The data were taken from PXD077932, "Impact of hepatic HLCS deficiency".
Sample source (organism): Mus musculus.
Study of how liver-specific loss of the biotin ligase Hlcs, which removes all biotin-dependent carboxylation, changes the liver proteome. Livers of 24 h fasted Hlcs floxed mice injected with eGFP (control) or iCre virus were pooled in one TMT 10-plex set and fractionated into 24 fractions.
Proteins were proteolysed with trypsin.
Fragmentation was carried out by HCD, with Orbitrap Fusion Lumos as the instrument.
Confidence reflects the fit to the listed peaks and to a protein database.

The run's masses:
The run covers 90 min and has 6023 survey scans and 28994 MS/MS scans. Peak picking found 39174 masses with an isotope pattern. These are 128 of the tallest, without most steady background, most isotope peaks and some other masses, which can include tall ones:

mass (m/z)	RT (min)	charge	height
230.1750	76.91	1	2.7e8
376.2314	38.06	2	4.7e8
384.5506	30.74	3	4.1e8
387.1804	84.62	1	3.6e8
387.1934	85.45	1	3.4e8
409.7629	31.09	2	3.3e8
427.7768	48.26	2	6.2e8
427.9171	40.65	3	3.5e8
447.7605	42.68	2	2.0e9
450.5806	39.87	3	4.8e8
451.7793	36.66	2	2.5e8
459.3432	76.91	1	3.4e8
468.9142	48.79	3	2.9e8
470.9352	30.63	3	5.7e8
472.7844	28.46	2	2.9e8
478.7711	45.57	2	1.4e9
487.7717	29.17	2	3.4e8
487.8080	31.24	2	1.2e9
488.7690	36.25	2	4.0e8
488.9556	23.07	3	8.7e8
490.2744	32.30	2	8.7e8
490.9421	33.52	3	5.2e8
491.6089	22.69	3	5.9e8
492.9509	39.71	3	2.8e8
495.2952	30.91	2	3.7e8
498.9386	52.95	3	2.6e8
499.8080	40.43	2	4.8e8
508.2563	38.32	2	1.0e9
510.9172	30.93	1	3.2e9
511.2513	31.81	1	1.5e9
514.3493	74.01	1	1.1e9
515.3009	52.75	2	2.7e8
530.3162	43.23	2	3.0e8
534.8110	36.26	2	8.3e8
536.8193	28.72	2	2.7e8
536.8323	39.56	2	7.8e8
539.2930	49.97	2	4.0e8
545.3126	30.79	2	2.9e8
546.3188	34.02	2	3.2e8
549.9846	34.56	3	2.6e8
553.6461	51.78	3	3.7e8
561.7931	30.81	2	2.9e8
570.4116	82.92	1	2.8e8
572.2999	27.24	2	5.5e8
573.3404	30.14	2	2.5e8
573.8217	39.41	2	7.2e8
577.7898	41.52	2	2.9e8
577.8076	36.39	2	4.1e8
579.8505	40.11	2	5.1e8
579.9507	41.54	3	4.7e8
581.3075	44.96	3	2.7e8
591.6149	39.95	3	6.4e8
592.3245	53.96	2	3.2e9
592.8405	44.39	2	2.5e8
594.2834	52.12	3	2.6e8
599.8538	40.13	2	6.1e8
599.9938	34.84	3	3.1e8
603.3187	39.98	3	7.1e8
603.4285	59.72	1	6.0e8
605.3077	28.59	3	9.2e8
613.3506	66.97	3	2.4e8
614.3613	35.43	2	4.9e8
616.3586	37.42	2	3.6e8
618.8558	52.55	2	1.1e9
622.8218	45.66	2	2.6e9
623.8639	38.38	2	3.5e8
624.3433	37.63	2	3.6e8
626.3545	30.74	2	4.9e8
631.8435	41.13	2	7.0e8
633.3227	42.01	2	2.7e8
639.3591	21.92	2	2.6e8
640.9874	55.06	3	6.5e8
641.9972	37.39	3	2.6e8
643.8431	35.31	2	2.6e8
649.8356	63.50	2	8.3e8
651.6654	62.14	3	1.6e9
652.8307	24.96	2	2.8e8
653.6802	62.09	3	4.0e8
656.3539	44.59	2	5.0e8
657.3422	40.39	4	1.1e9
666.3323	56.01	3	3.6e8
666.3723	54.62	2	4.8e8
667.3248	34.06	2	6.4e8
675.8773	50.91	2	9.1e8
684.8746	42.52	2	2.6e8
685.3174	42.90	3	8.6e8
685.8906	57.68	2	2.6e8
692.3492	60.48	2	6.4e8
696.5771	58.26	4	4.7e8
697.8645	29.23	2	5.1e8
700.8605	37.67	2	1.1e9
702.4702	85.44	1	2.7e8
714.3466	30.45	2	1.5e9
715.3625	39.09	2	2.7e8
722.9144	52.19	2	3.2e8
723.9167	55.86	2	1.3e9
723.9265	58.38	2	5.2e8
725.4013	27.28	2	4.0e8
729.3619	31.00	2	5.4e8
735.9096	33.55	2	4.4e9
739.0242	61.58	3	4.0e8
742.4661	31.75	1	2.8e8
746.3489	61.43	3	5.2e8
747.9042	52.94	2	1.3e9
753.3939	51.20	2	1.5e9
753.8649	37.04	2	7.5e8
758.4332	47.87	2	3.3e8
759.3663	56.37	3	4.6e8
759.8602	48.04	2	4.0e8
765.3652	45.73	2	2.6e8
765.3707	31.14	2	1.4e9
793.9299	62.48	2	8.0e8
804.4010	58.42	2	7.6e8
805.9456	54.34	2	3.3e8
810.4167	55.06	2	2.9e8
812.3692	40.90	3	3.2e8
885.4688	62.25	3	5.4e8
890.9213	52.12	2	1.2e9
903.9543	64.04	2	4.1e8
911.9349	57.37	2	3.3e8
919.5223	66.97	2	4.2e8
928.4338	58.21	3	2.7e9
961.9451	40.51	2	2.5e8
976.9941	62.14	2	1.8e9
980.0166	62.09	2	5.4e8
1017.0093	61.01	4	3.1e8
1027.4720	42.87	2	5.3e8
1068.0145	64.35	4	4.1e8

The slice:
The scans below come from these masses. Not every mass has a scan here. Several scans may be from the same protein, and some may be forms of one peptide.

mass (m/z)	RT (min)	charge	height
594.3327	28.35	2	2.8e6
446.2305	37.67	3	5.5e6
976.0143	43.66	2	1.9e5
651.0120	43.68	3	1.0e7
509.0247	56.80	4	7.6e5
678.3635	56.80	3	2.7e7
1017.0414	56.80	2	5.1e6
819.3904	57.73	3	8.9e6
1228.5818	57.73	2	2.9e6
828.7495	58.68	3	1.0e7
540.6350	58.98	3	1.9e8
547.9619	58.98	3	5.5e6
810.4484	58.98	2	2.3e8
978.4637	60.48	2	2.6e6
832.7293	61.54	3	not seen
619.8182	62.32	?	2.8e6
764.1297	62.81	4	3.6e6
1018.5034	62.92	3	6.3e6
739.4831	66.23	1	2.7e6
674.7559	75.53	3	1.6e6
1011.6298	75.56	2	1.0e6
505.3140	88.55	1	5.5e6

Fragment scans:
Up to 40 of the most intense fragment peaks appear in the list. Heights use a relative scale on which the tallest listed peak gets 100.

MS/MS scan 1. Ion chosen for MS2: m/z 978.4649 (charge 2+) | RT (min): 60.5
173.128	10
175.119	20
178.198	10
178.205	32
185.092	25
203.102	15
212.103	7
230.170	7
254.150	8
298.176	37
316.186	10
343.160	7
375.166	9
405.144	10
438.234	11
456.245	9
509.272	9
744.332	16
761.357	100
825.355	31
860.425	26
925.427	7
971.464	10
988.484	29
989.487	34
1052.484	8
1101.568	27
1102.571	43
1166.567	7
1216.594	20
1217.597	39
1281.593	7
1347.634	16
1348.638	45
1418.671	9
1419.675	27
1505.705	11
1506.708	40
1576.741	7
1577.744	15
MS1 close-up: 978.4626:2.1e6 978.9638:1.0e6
Labelled peaks: 175.12 y1; 185.09 b2-18; 203.10 b2; 298.18 b3-18; 316.19 b3; 375.17 int. PYN; 405.14 int. SAMD; 456.25 b5-18; 761.36 y6-64; 825.36 y6; 860.43 y7-64; 988.48 y8-64; 989.49 y8-64 iso1; 1052.48 y8; 1101.57 y9-64; 1216.59 y10-64; 1347.63 y11-64; 1418.67 y12-64; 1505.71 y13-64; 1576.74 y14-64
Proposed peptides:
#1 TTLASAMDIQVPYNM[Oxidation]ER, probability 85%
Protein: Threonine synthase-like 2 (Thnsl2, Q80W22)

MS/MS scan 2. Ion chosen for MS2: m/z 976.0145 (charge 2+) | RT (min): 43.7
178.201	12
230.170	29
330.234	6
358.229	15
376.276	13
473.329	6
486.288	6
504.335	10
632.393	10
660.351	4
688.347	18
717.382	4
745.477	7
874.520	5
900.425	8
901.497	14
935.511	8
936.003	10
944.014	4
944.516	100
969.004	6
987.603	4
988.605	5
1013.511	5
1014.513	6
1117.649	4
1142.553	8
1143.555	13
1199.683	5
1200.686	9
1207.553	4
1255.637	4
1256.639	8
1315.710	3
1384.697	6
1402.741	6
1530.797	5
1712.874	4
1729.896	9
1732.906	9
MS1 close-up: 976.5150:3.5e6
Labelled peaks: 230.17 cleaved tag; 330.23 a1; 358.23 b1; 376.28 y1; 486.29 b2; 504.34 y2; 632.39 y3; 660.35 a4; 688.35 b4; 745.48 y4; 874.52 y5; 900.43 b6-64; 944.01 prec-64(2+); 987.60 y6; 1013.51 b7-64; 1014.51 b7-64 iso1; 1142.55 b8-64; 1199.68 y8-64; 1255.64 b9-64
Proposed peptides:
#1 [TMT6plex]-QQSDM[Oxidation]ELEIQQK[TMT6plex], probability 99%
Protein: Isoleucine--tRNA ligase, mitochondrial (Iars2, Q8BIJ6)

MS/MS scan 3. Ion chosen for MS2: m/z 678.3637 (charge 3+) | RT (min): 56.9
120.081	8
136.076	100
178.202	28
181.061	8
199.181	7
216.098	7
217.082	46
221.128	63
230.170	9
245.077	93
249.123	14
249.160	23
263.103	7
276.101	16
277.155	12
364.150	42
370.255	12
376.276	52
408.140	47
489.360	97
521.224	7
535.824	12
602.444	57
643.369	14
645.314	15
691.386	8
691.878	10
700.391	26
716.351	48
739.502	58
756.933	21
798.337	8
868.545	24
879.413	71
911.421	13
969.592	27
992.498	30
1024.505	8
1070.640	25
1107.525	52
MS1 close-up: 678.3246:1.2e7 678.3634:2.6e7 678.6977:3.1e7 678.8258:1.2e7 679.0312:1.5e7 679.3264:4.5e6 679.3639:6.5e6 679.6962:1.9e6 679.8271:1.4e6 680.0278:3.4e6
Labelled peaks: 136.08 immonium Y; 216.10 int. SQ; 217.08 a2; 230.17 cleaved tag; 245.08 b2; 249.16 int. YL-28; 277.16 int. YL; 370.26 y4(2+); 376.28 y1; 408.14 b3; 489.36 y2; 521.22 b4; 535.82 y7(2+); 602.44 y3; 643.37 y9(2+); 691.39 y10-18(2+); 691.88 y10-17(2+); 700.39 y10(2+); 739.50 y4; 756.93 y11(2+); 868.55 y5; 969.59 y6; 1070.64 y7
Proposed peptides:
#1 DEYLINSQTTEHIIK[TMT6plex], probability 99%
Protein: Isoleucine--tRNA ligase, mitochondrial (Iars2, Q8BIJ6)

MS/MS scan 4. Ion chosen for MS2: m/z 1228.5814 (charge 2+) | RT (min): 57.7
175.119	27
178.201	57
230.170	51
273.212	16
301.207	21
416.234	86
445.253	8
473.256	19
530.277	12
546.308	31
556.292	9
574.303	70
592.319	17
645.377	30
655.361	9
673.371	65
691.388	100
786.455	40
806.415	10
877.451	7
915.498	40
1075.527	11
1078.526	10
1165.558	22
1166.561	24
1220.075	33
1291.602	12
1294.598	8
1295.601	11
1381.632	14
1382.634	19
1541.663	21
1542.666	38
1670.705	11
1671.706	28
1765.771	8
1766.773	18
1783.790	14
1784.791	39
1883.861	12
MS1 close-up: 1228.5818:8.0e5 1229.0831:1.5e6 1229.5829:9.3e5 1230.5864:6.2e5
Labelled peaks: 175.12 y1; 230.17 cleaved tag; 273.21 a1; 301.21 b1; 416.23 b2; 445.25 y4; 473.26 b3; 546.31 a4; 556.29 b4-18; 574.30 b4; 592.32 y5; 645.38 a5; 655.36 b5-18; 673.37 b5; 691.39 y6; 786.46 b6; 806.42 y7; 877.45 y8; 915.50 b7; 1075.53 b8; 1078.53 y10; 1165.56 y11; 1166.56 y11 iso1; 1220.08 prec-17(2+); 1291.60 b10; 1294.60 y12; 1295.60 y12 iso1; 1381.63 y13; 1382.63 y13 iso1; 1541.66 y14; 1542.67 y14 iso1; 1670.71 y15; 1765.77 b15; 1766.77 y16-17; 1783.79 y16
Proposed peptides:
#1 [TMT6plex]-ADGTVLEC[Carbamidomethyl]SESSNADVFQAAR, probability 99%
Protein: L-gulonolactone oxidase (Gulo, P58710)

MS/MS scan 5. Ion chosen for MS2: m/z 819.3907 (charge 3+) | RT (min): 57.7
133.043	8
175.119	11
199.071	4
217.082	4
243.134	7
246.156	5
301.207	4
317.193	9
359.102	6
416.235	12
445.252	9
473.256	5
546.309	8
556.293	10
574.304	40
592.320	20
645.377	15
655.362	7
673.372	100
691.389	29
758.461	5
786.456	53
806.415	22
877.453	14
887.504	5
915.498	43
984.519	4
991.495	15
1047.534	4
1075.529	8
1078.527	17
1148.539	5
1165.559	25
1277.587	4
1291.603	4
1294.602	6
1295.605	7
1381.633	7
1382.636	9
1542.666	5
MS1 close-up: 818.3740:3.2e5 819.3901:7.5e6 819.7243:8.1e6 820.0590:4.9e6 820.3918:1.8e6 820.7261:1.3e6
Same neutral mass as scan 4, in a different charge state and at about the same time. Shared peaks include that scan's y5, y6, y7, y8, y10, y11, y12 and y13.
Labelled peaks: 133.04 immonium C(cam); 175.12 y1; 199.07 int. SE-18; 217.08 int. SE; 243.13 int. LE; 246.16 y2; 301.21 b1; 317.19 y3; 416.24 b2; 445.25 y4; 473.26 b3; 546.31 a4; 556.29 b4-18; 574.30 b4; 592.32 y5; 645.38 a5; 655.36 b5-18; 673.37 b5; 691.39 y6; 758.46 a6; 786.46 b6; 806.42 y7; 877.45 y8; 887.50 a7; 915.50 b7; 991.50 y9; 1047.53 a8; 1075.53 b8; 1078.53 y10; 1148.54 y11-17; 1165.56 y11; 1277.59 y12-17; 1291.60 b10; 1294.60 y12; 1295.61 y12 iso1; 1381.63 y13; 1382.64 y13 iso1
Proposed peptides:
#1 [TMT6plex]-ADGTVLEC[Carbamidomethyl]SESSNADVFQAAR, probability 99%
Protein: L-gulonolactone oxidase (Gulo, P58710)

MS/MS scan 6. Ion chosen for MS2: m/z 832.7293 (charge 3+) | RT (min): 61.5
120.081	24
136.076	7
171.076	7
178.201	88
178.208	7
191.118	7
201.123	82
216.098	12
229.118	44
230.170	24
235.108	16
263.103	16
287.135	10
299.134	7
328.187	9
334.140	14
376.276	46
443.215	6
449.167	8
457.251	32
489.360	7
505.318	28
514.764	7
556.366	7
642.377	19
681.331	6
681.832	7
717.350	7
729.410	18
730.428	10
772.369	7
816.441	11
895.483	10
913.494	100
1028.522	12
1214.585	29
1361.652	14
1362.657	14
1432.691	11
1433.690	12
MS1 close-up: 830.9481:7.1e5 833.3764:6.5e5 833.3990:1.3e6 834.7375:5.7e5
Labelled peaks: 120.08 immonium F; 201.12 a2; 216.10 int. SQ; 229.12 b2; 230.17 cleaved tag; 235.11 int. DF-28; 263.10 int. DF; 287.14 int. SQA; 328.19 b3; 334.14 int. DFA; 376.28 y1; 443.22 b4; 449.17 int. FGED; 457.25 y6(2+); 505.32 y2; 514.76 y7(2+); 642.38 y3; 681.33 y10(2+); 681.83 y10(2+) iso1; 729.41 y4; 772.37 y12-17(2+); 816.44 y5; 895.48 y6-18; 913.49 y6; 1028.52 y7; 1214.59 y9; 1361.65 y10; 1362.66 y10 iso1; 1432.69 y11; 1433.69 y11 iso1
Proposed peptides:
#1 DLVDFASTSQAFGEDPSSHEK[TMT6plex], probability 99%
Protein: Calmin (Clmn, Q8C5W0)

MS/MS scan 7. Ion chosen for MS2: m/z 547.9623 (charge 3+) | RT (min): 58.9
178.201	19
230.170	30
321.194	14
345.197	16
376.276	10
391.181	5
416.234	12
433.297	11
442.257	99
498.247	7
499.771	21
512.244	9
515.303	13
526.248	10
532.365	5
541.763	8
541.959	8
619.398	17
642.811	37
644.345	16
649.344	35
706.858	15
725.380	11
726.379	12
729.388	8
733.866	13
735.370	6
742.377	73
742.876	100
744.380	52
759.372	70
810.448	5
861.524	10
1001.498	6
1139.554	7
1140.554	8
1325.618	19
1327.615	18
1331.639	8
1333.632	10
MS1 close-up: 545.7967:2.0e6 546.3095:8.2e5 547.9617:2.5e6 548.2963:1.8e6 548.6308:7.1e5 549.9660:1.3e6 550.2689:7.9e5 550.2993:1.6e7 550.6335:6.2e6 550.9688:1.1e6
Labelled peaks: 230.17 cleaved tag; 345.20 b1; 376.28 y1; 416.23 b2; 433.30 y2; 442.26 y6(2+); 499.77 y7(2+); 515.30 b3; 532.37 y3; 541.96 prec-18(3+); 619.40 y4; 644.35 b4; 649.34 y10(2+); 759.37 b5
Proposed peptides:
#1 [TMT6plex]-DAVEDLESVGK[TMT6plex] with a sodium ion in place of a proton (+21.982 Da); the site is not settled, probability 90%
Protein: Dermcidin (DCD, P81605, Homo sapiens), a common contaminant

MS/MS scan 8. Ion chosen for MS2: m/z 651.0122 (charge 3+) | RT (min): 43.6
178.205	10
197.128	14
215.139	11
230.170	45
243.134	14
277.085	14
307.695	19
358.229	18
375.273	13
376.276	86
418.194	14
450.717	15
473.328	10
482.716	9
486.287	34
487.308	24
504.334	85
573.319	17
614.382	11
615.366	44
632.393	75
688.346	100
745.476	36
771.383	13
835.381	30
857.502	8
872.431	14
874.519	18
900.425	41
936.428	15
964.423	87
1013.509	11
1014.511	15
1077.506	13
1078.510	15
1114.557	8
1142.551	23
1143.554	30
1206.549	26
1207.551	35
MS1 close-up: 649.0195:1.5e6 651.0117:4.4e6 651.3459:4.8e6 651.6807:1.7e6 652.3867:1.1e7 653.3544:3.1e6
Same neutral mass as scan 2, at another charge and at about the same time. Recurring here: scan 2's b1, b2, b4, y1, y2, y3, y4 and y5.
Labelled peaks: 215.14 int. EL-28; 230.17 cleaved tag; 243.13 int. EL; 277.09 int. M[Oxidation]E; 358.23 b1; 376.28 y1; 486.29 b2; 487.31 y2-17; 504.33 y2; 573.32 b3; 614.38 y3-18; 615.37 y3-17; 632.39 y3; 688.35 b4; 745.48 y4; 771.38 b5-64; 835.38 b5; 874.52 y5; 900.43 b6-64; 936.43 a6; 964.42 b6; 1013.51 b7-64; 1077.51 b7; 1078.51 b7 iso1; 1142.55 b8-64; 1143.55 b8-64 iso1; 1206.55 b8; 1207.55 b8 iso1
Proposed peptides:
#1 [TMT6plex]-QQSDM[Oxidation]ELEIQQK[TMT6plex], probability 99%
Protein: Isoleucine--tRNA ligase, mitochondrial (Iars2, Q8BIJ6)

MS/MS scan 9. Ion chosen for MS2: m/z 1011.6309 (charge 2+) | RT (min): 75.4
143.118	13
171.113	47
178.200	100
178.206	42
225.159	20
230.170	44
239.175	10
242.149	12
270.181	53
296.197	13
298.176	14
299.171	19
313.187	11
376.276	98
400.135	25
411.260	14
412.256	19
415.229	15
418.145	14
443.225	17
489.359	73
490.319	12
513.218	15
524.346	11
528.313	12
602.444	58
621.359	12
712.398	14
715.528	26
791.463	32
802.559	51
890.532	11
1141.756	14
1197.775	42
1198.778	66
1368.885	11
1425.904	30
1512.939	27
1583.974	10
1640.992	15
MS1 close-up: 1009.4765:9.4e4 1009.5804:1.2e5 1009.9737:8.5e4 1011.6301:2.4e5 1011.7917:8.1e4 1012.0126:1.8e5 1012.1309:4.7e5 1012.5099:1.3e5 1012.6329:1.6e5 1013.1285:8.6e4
Labelled peaks: 143.12 a2; 171.11 b2; 230.17 cleaved tag; 242.15 int. LGA; 270.18 b3; 298.18 int. PLS; 299.17 int. IGQ; 376.28 y1; 411.26 int. PLSL; 489.36 y2; 524.35 int. PLSLL; 602.44 y3; 712.40 b9; 715.53 y4; 802.56 y5; 1197.78 y9
Proposed peptides:
#1 VAVLGASGGIGQPLSLLLK[TMT6plex], probability 99%
Protein: Malate dehydrogenase, mitochondrial (Mdh2, P08249)

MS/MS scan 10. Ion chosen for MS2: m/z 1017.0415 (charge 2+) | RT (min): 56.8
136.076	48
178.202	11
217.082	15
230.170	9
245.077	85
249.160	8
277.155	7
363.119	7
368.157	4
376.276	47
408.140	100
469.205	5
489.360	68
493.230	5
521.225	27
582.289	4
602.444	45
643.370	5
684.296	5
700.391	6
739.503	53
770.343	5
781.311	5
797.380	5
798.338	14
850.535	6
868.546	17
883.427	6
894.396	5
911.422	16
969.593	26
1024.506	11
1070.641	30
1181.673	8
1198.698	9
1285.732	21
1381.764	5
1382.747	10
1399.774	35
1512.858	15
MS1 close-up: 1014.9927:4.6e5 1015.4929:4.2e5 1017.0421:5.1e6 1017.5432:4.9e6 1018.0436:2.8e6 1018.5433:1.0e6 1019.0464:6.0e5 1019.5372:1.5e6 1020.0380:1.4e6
Same neutral mass as scan 3, in a different charge state and at about the same time. Recurring here: that scan's y2, y3, y4, y5, y6, y7, y9(2+) and y10(2+).
Labelled peaks: 136.08 immonium Y; 217.08 a2; 230.17 cleaved tag; 245.08 b2; 249.16 int. YL-28; 277.16 int. YL; 368.16 int. TEH; 376.28 y1; 408.14 b3; 469.21 int. TTEH; 489.36 y2; 493.23 a4; 521.23 b4; 602.44 y3; 643.37 y9(2+); 700.39 y10(2+); 739.50 y4; 850.54 y5-18; 868.55 y5; 969.59 y6; 1070.64 y7; 1181.67 y8-17; 1198.70 y8; 1285.73 y9; 1381.76 y10-18; 1382.75 y10-17; 1399.77 y10; 1512.86 y11
Proposed peptides:
#1 DEYLINSQTTEHIIK[TMT6plex], probability 99%
Protein: Isoleucine--tRNA ligase, mitochondrial (Iars2, Q8BIJ6)

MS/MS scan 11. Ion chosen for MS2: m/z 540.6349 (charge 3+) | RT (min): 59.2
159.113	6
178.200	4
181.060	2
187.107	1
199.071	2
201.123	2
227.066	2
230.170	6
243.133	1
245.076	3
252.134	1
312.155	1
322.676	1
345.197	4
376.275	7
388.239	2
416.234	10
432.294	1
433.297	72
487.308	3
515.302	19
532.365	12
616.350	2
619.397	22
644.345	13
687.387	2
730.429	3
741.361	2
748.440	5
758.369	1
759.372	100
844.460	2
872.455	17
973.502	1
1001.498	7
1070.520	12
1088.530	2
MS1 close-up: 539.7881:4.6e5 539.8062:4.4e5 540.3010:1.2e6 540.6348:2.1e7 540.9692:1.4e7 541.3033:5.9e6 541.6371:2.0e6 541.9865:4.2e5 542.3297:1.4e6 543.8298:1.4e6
Relative to scan 7, this peptide measures about 21.98 Da lighter. Recurring here: that scan's b2, b3, b4, b5, y1, y2, y3 and y4.
Labelled peaks: 159.11 int. SV-28; 187.11 int. SV; 227.07 int. ED-18; 230.17 cleaved tag; 243.13 int. LE; 245.08 int. ED; 345.20 b1; 376.28 y1; 388.24 a2; 416.23 b2; 433.30 y2; 487.31 a3; 515.30 b3; 532.37 y3; 616.35 a4; 619.40 y4; 644.35 b4; 730.43 y5-18; 741.36 b5-18; 748.44 y5; 759.37 b5; 844.46 a6; 872.46 b6; 973.50 a7; 1001.50 b7; 1070.52 b8-18; 1088.53 b8
Proposed peptides:
#1 [TMT6plex]-DAVEDLESVGK[TMT6plex], probability 99%
Protein: Dermcidin (DCD, P81605, Homo sapiens), a common contaminant

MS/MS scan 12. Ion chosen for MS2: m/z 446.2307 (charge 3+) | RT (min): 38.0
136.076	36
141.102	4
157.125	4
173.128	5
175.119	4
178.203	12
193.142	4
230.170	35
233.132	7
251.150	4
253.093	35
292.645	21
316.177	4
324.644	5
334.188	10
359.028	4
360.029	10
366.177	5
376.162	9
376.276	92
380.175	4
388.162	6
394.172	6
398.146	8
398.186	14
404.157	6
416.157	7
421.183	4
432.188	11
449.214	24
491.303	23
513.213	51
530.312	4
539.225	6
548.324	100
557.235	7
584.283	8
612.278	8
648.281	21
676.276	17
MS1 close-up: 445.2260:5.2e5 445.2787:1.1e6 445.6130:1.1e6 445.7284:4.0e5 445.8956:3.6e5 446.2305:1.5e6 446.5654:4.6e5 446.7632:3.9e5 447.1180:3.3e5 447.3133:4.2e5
Labelled peaks: no ion series assigned
Proposed peptides: no reliable match

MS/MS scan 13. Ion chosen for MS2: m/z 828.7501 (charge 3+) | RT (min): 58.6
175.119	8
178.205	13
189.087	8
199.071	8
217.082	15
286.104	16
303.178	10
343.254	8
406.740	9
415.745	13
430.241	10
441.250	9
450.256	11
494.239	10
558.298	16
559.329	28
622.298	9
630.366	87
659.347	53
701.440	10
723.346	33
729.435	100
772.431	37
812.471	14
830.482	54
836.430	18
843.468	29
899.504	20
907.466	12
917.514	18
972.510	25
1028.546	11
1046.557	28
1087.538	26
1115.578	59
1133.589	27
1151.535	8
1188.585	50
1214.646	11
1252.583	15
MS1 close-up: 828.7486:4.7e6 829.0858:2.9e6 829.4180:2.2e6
Labelled peaks: 175.12 y1; 189.09 int. TS; 199.07 int. SE-18; 217.08 int. SE; 343.25 b1; 430.24 y4-64; 494.24 y4; 558.30 y5-64; 559.33 b3; 622.30 y5; 630.37 b4; 659.35 y6-64; 701.44 a5; 723.35 y6; 729.44 b5; 772.43 y7-64; 812.47 b6-18; 830.48 b6; 836.43 y7; 843.47 y8-64; 899.50 b7-18; 907.47 y8; 917.51 b7; 972.51 y9-64; 1028.55 b8-18; 1046.56 b8; 1087.54 y10-64; 1115.58 b9-18; 1133.59 b9; 1151.54 y10; 1188.59 y11-64; 1214.65 b10-18; 1252.58 y11
Proposed peptides:
#1 [TMT6plex]-LSEAVTSESVTDEAITQTM[Oxidation]AR, probability 99%
Protein: Threonine synthase-like 2 (Thnsl2, Q80W22)

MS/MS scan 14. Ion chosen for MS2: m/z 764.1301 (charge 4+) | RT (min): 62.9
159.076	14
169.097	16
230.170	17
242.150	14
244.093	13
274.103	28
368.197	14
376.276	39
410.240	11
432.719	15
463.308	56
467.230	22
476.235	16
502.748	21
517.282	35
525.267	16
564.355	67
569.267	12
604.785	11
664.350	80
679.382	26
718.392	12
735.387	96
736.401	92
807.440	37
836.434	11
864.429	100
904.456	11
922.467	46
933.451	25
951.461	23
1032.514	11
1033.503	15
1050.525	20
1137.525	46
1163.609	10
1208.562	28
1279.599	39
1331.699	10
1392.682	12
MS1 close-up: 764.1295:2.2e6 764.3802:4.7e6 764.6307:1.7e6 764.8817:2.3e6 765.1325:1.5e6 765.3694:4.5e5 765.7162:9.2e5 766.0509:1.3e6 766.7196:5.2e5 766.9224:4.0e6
Labelled peaks: 159.08 int. SA; 169.10 int. PA; 230.17 cleaved tag; 242.15 int. LQ; 244.09 int. QD; 274.10 int. SAD; 376.28 y1; 410.24 int. PALQ; 463.31 y2; 517.28 b3; 525.27 int. PALQD; 564.36 y3; 664.35 b4; 679.38 y4; 718.39 y5-18; 735.39 b5; 736.40 y5; 807.44 y6; 836.43 a6; 864.43 b6; 904.46 y7-18; 922.47 y7; 933.45 b7-18; 951.46 b7; 1032.51 y8-18; 1033.50 y8-17; 1050.53 y8; 1137.53 b9; 1163.61 y9; 1208.56 b10; 1279.60 b11; 1331.70 y11; 1392.68 b12
Proposed peptides:
#1 [TMT6plex]-GTEFAESADAALQSDPALQDAGDTSK[TMT6plex], probability 99%
Protein: Glycophorin-C (Gypc, Q78HU7)

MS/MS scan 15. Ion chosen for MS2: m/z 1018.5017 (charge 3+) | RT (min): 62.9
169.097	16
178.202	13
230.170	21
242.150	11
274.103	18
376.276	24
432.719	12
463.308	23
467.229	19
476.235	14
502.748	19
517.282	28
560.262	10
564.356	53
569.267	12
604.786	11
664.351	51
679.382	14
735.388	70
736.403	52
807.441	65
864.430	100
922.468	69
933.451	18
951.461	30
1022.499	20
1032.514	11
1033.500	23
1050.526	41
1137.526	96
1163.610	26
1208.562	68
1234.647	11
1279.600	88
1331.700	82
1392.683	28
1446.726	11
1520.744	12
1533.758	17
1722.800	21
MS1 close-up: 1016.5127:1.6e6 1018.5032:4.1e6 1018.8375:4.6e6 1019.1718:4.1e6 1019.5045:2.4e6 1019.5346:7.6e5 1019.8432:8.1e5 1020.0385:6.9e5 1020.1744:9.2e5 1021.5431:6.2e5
The same neutral mass as scan 14, in a different charge state and at about the same time. Shared peaks include scan 14's y3, y4, y5, y6, y7, y8, y9 and y11.
Labelled peaks: 169.10 int. PA; 230.17 cleaved tag; 242.15 int. LQ; 274.10 int. SAD; 376.28 y1; 463.31 y2; 517.28 b3; 564.36 y3; 664.35 b4; 679.38 y4; 735.39 b5; 736.40 y5; 807.44 y6; 864.43 b6; 922.47 y7; 933.45 b7-18; 951.46 b7; 1022.50 b8; 1032.51 y8-18; 1033.50 y8-17; 1050.53 y8; 1137.53 b9; 1163.61 y9; 1208.56 b10; 1234.65 y10; 1279.60 b11; 1331.70 y11; 1392.68 b12; 1446.73 y12; 1520.74 b13; 1533.76 y13; 1722.80 b15
Proposed peptides:
#1 [TMT6plex]-GTEFAESADAALQSDPALQDAGDTSK[TMT6plex], probability 99%
Protein: Glycophorin-C (Gypc, Q78HU7)

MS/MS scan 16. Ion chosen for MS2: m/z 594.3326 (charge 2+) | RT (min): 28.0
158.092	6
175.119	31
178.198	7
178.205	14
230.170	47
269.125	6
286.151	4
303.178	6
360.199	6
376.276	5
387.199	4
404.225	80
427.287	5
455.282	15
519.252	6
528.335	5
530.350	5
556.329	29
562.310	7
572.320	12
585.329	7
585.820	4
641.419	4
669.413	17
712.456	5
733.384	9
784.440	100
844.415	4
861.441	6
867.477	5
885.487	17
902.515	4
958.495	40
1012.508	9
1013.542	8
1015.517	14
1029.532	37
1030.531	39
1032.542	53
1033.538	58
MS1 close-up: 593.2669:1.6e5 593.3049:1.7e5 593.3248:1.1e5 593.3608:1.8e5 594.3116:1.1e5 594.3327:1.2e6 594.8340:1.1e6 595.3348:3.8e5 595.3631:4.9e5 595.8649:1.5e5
Labelled peaks: 158.09 y1-17; 175.12 y1; 230.17 cleaved tag; 286.15 y2-17; 303.18 y2; 387.20 y3-17; 404.23 y3; 427.29 a2; 455.28 b2; 519.25 y4; 528.34 a3; 556.33 b3; 585.33 prec-18(2+); 585.82 prec-17(2+); 641.42 a4; 669.41 b4; 733.38 y6; 784.44 b5; 844.42 y7-17; 861.44 y7; 867.48 b6-18; 885.49 b6; 1013.54 b7
Proposed peptides:
#1 [TMT6plex]-PQTLDTQR, probability 99%
Protein: Choline dehydrogenase, mitochondrial (Chdh, Q8BJ64)

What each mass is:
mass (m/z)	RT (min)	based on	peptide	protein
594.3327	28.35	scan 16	[TMT6plex]-PQTLDTQR	Chdh
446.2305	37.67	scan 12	unknown	-
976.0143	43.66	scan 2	[TMT6plex]-QQSDM[Oxidation]ELEIQQK[TMT6plex]	Iars2
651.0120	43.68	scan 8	[TMT6plex]-QQSDM[Oxidation]ELEIQQK[TMT6plex]	Iars2
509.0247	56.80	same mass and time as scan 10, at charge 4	DEYLINSQTTEHIIK[TMT6plex]	Iars2
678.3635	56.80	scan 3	DEYLINSQTTEHIIK[TMT6plex]	Iars2
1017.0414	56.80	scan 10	DEYLINSQTTEHIIK[TMT6plex]	Iars2
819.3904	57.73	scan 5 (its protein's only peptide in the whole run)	[TMT6plex]-ADGTVLEC[Carbamidomethyl]SESSNADVFQAAR	Gulo (rests on one peptide)
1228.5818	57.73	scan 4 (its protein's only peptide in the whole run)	[TMT6plex]-ADGTVLEC[Carbamidomethyl]SESSNADVFQAAR	Gulo (rests on one peptide)
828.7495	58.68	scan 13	[TMT6plex]-LSEAVTSESVTDEAITQTM[Oxidation]AR	Thnsl2
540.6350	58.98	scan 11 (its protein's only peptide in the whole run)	[TMT6plex]-DAVEDLESVGK[TMT6plex]	DCD of Homo sapiens, a contaminant (rests on one peptide)
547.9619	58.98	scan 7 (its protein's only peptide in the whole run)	[TMT6plex]-DAVEDLESVGK[TMT6plex] plus a sodium ion in place of a proton (+21.982 Da), site not determined	DCD of Homo sapiens, a contaminant (rests on one peptide)
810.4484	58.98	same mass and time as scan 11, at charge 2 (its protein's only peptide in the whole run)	[TMT6plex]-DAVEDLESVGK[TMT6plex]	DCD of Homo sapiens, a contaminant (rests on one peptide)
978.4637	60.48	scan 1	TTLASAMDIQVPYNM[Oxidation]ER	Thnsl2
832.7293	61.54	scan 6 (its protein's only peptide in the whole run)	DLVDFASTSQAFGEDPSSHEK[TMT6plex]	Clmn (rests on one peptide)
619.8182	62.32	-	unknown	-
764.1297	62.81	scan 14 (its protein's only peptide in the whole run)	[TMT6plex]-GTEFAESADAALQSDPALQDAGDTSK[TMT6plex]	Gypc (rests on one peptide)
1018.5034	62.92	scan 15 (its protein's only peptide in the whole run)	[TMT6plex]-GTEFAESADAALQSDPALQDAGDTSK[TMT6plex]	Gypc (rests on one peptide)
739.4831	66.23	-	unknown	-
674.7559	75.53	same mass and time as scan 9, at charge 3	VAVLGASGGIGQPLSLLLK[TMT6plex]	Mdh2
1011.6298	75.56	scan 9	VAVLGASGGIGQPLSLLLK[TMT6plex]	Mdh2
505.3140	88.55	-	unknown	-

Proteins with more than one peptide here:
- Scans 1 and 13: 2 peptides of Threonine synthase-like 2 (Thnsl2, Q80W22). These scans cover residues 308-324 and 360-380 of its 483 residues.
- Scans 2, 3, 8 and 10: 2 peptides of Isoleucine--tRNA ligase, mitochondrial (Iars2, Q8BIJ6). These scans cover residues 79-90 and 541-555 of its 1012 residues.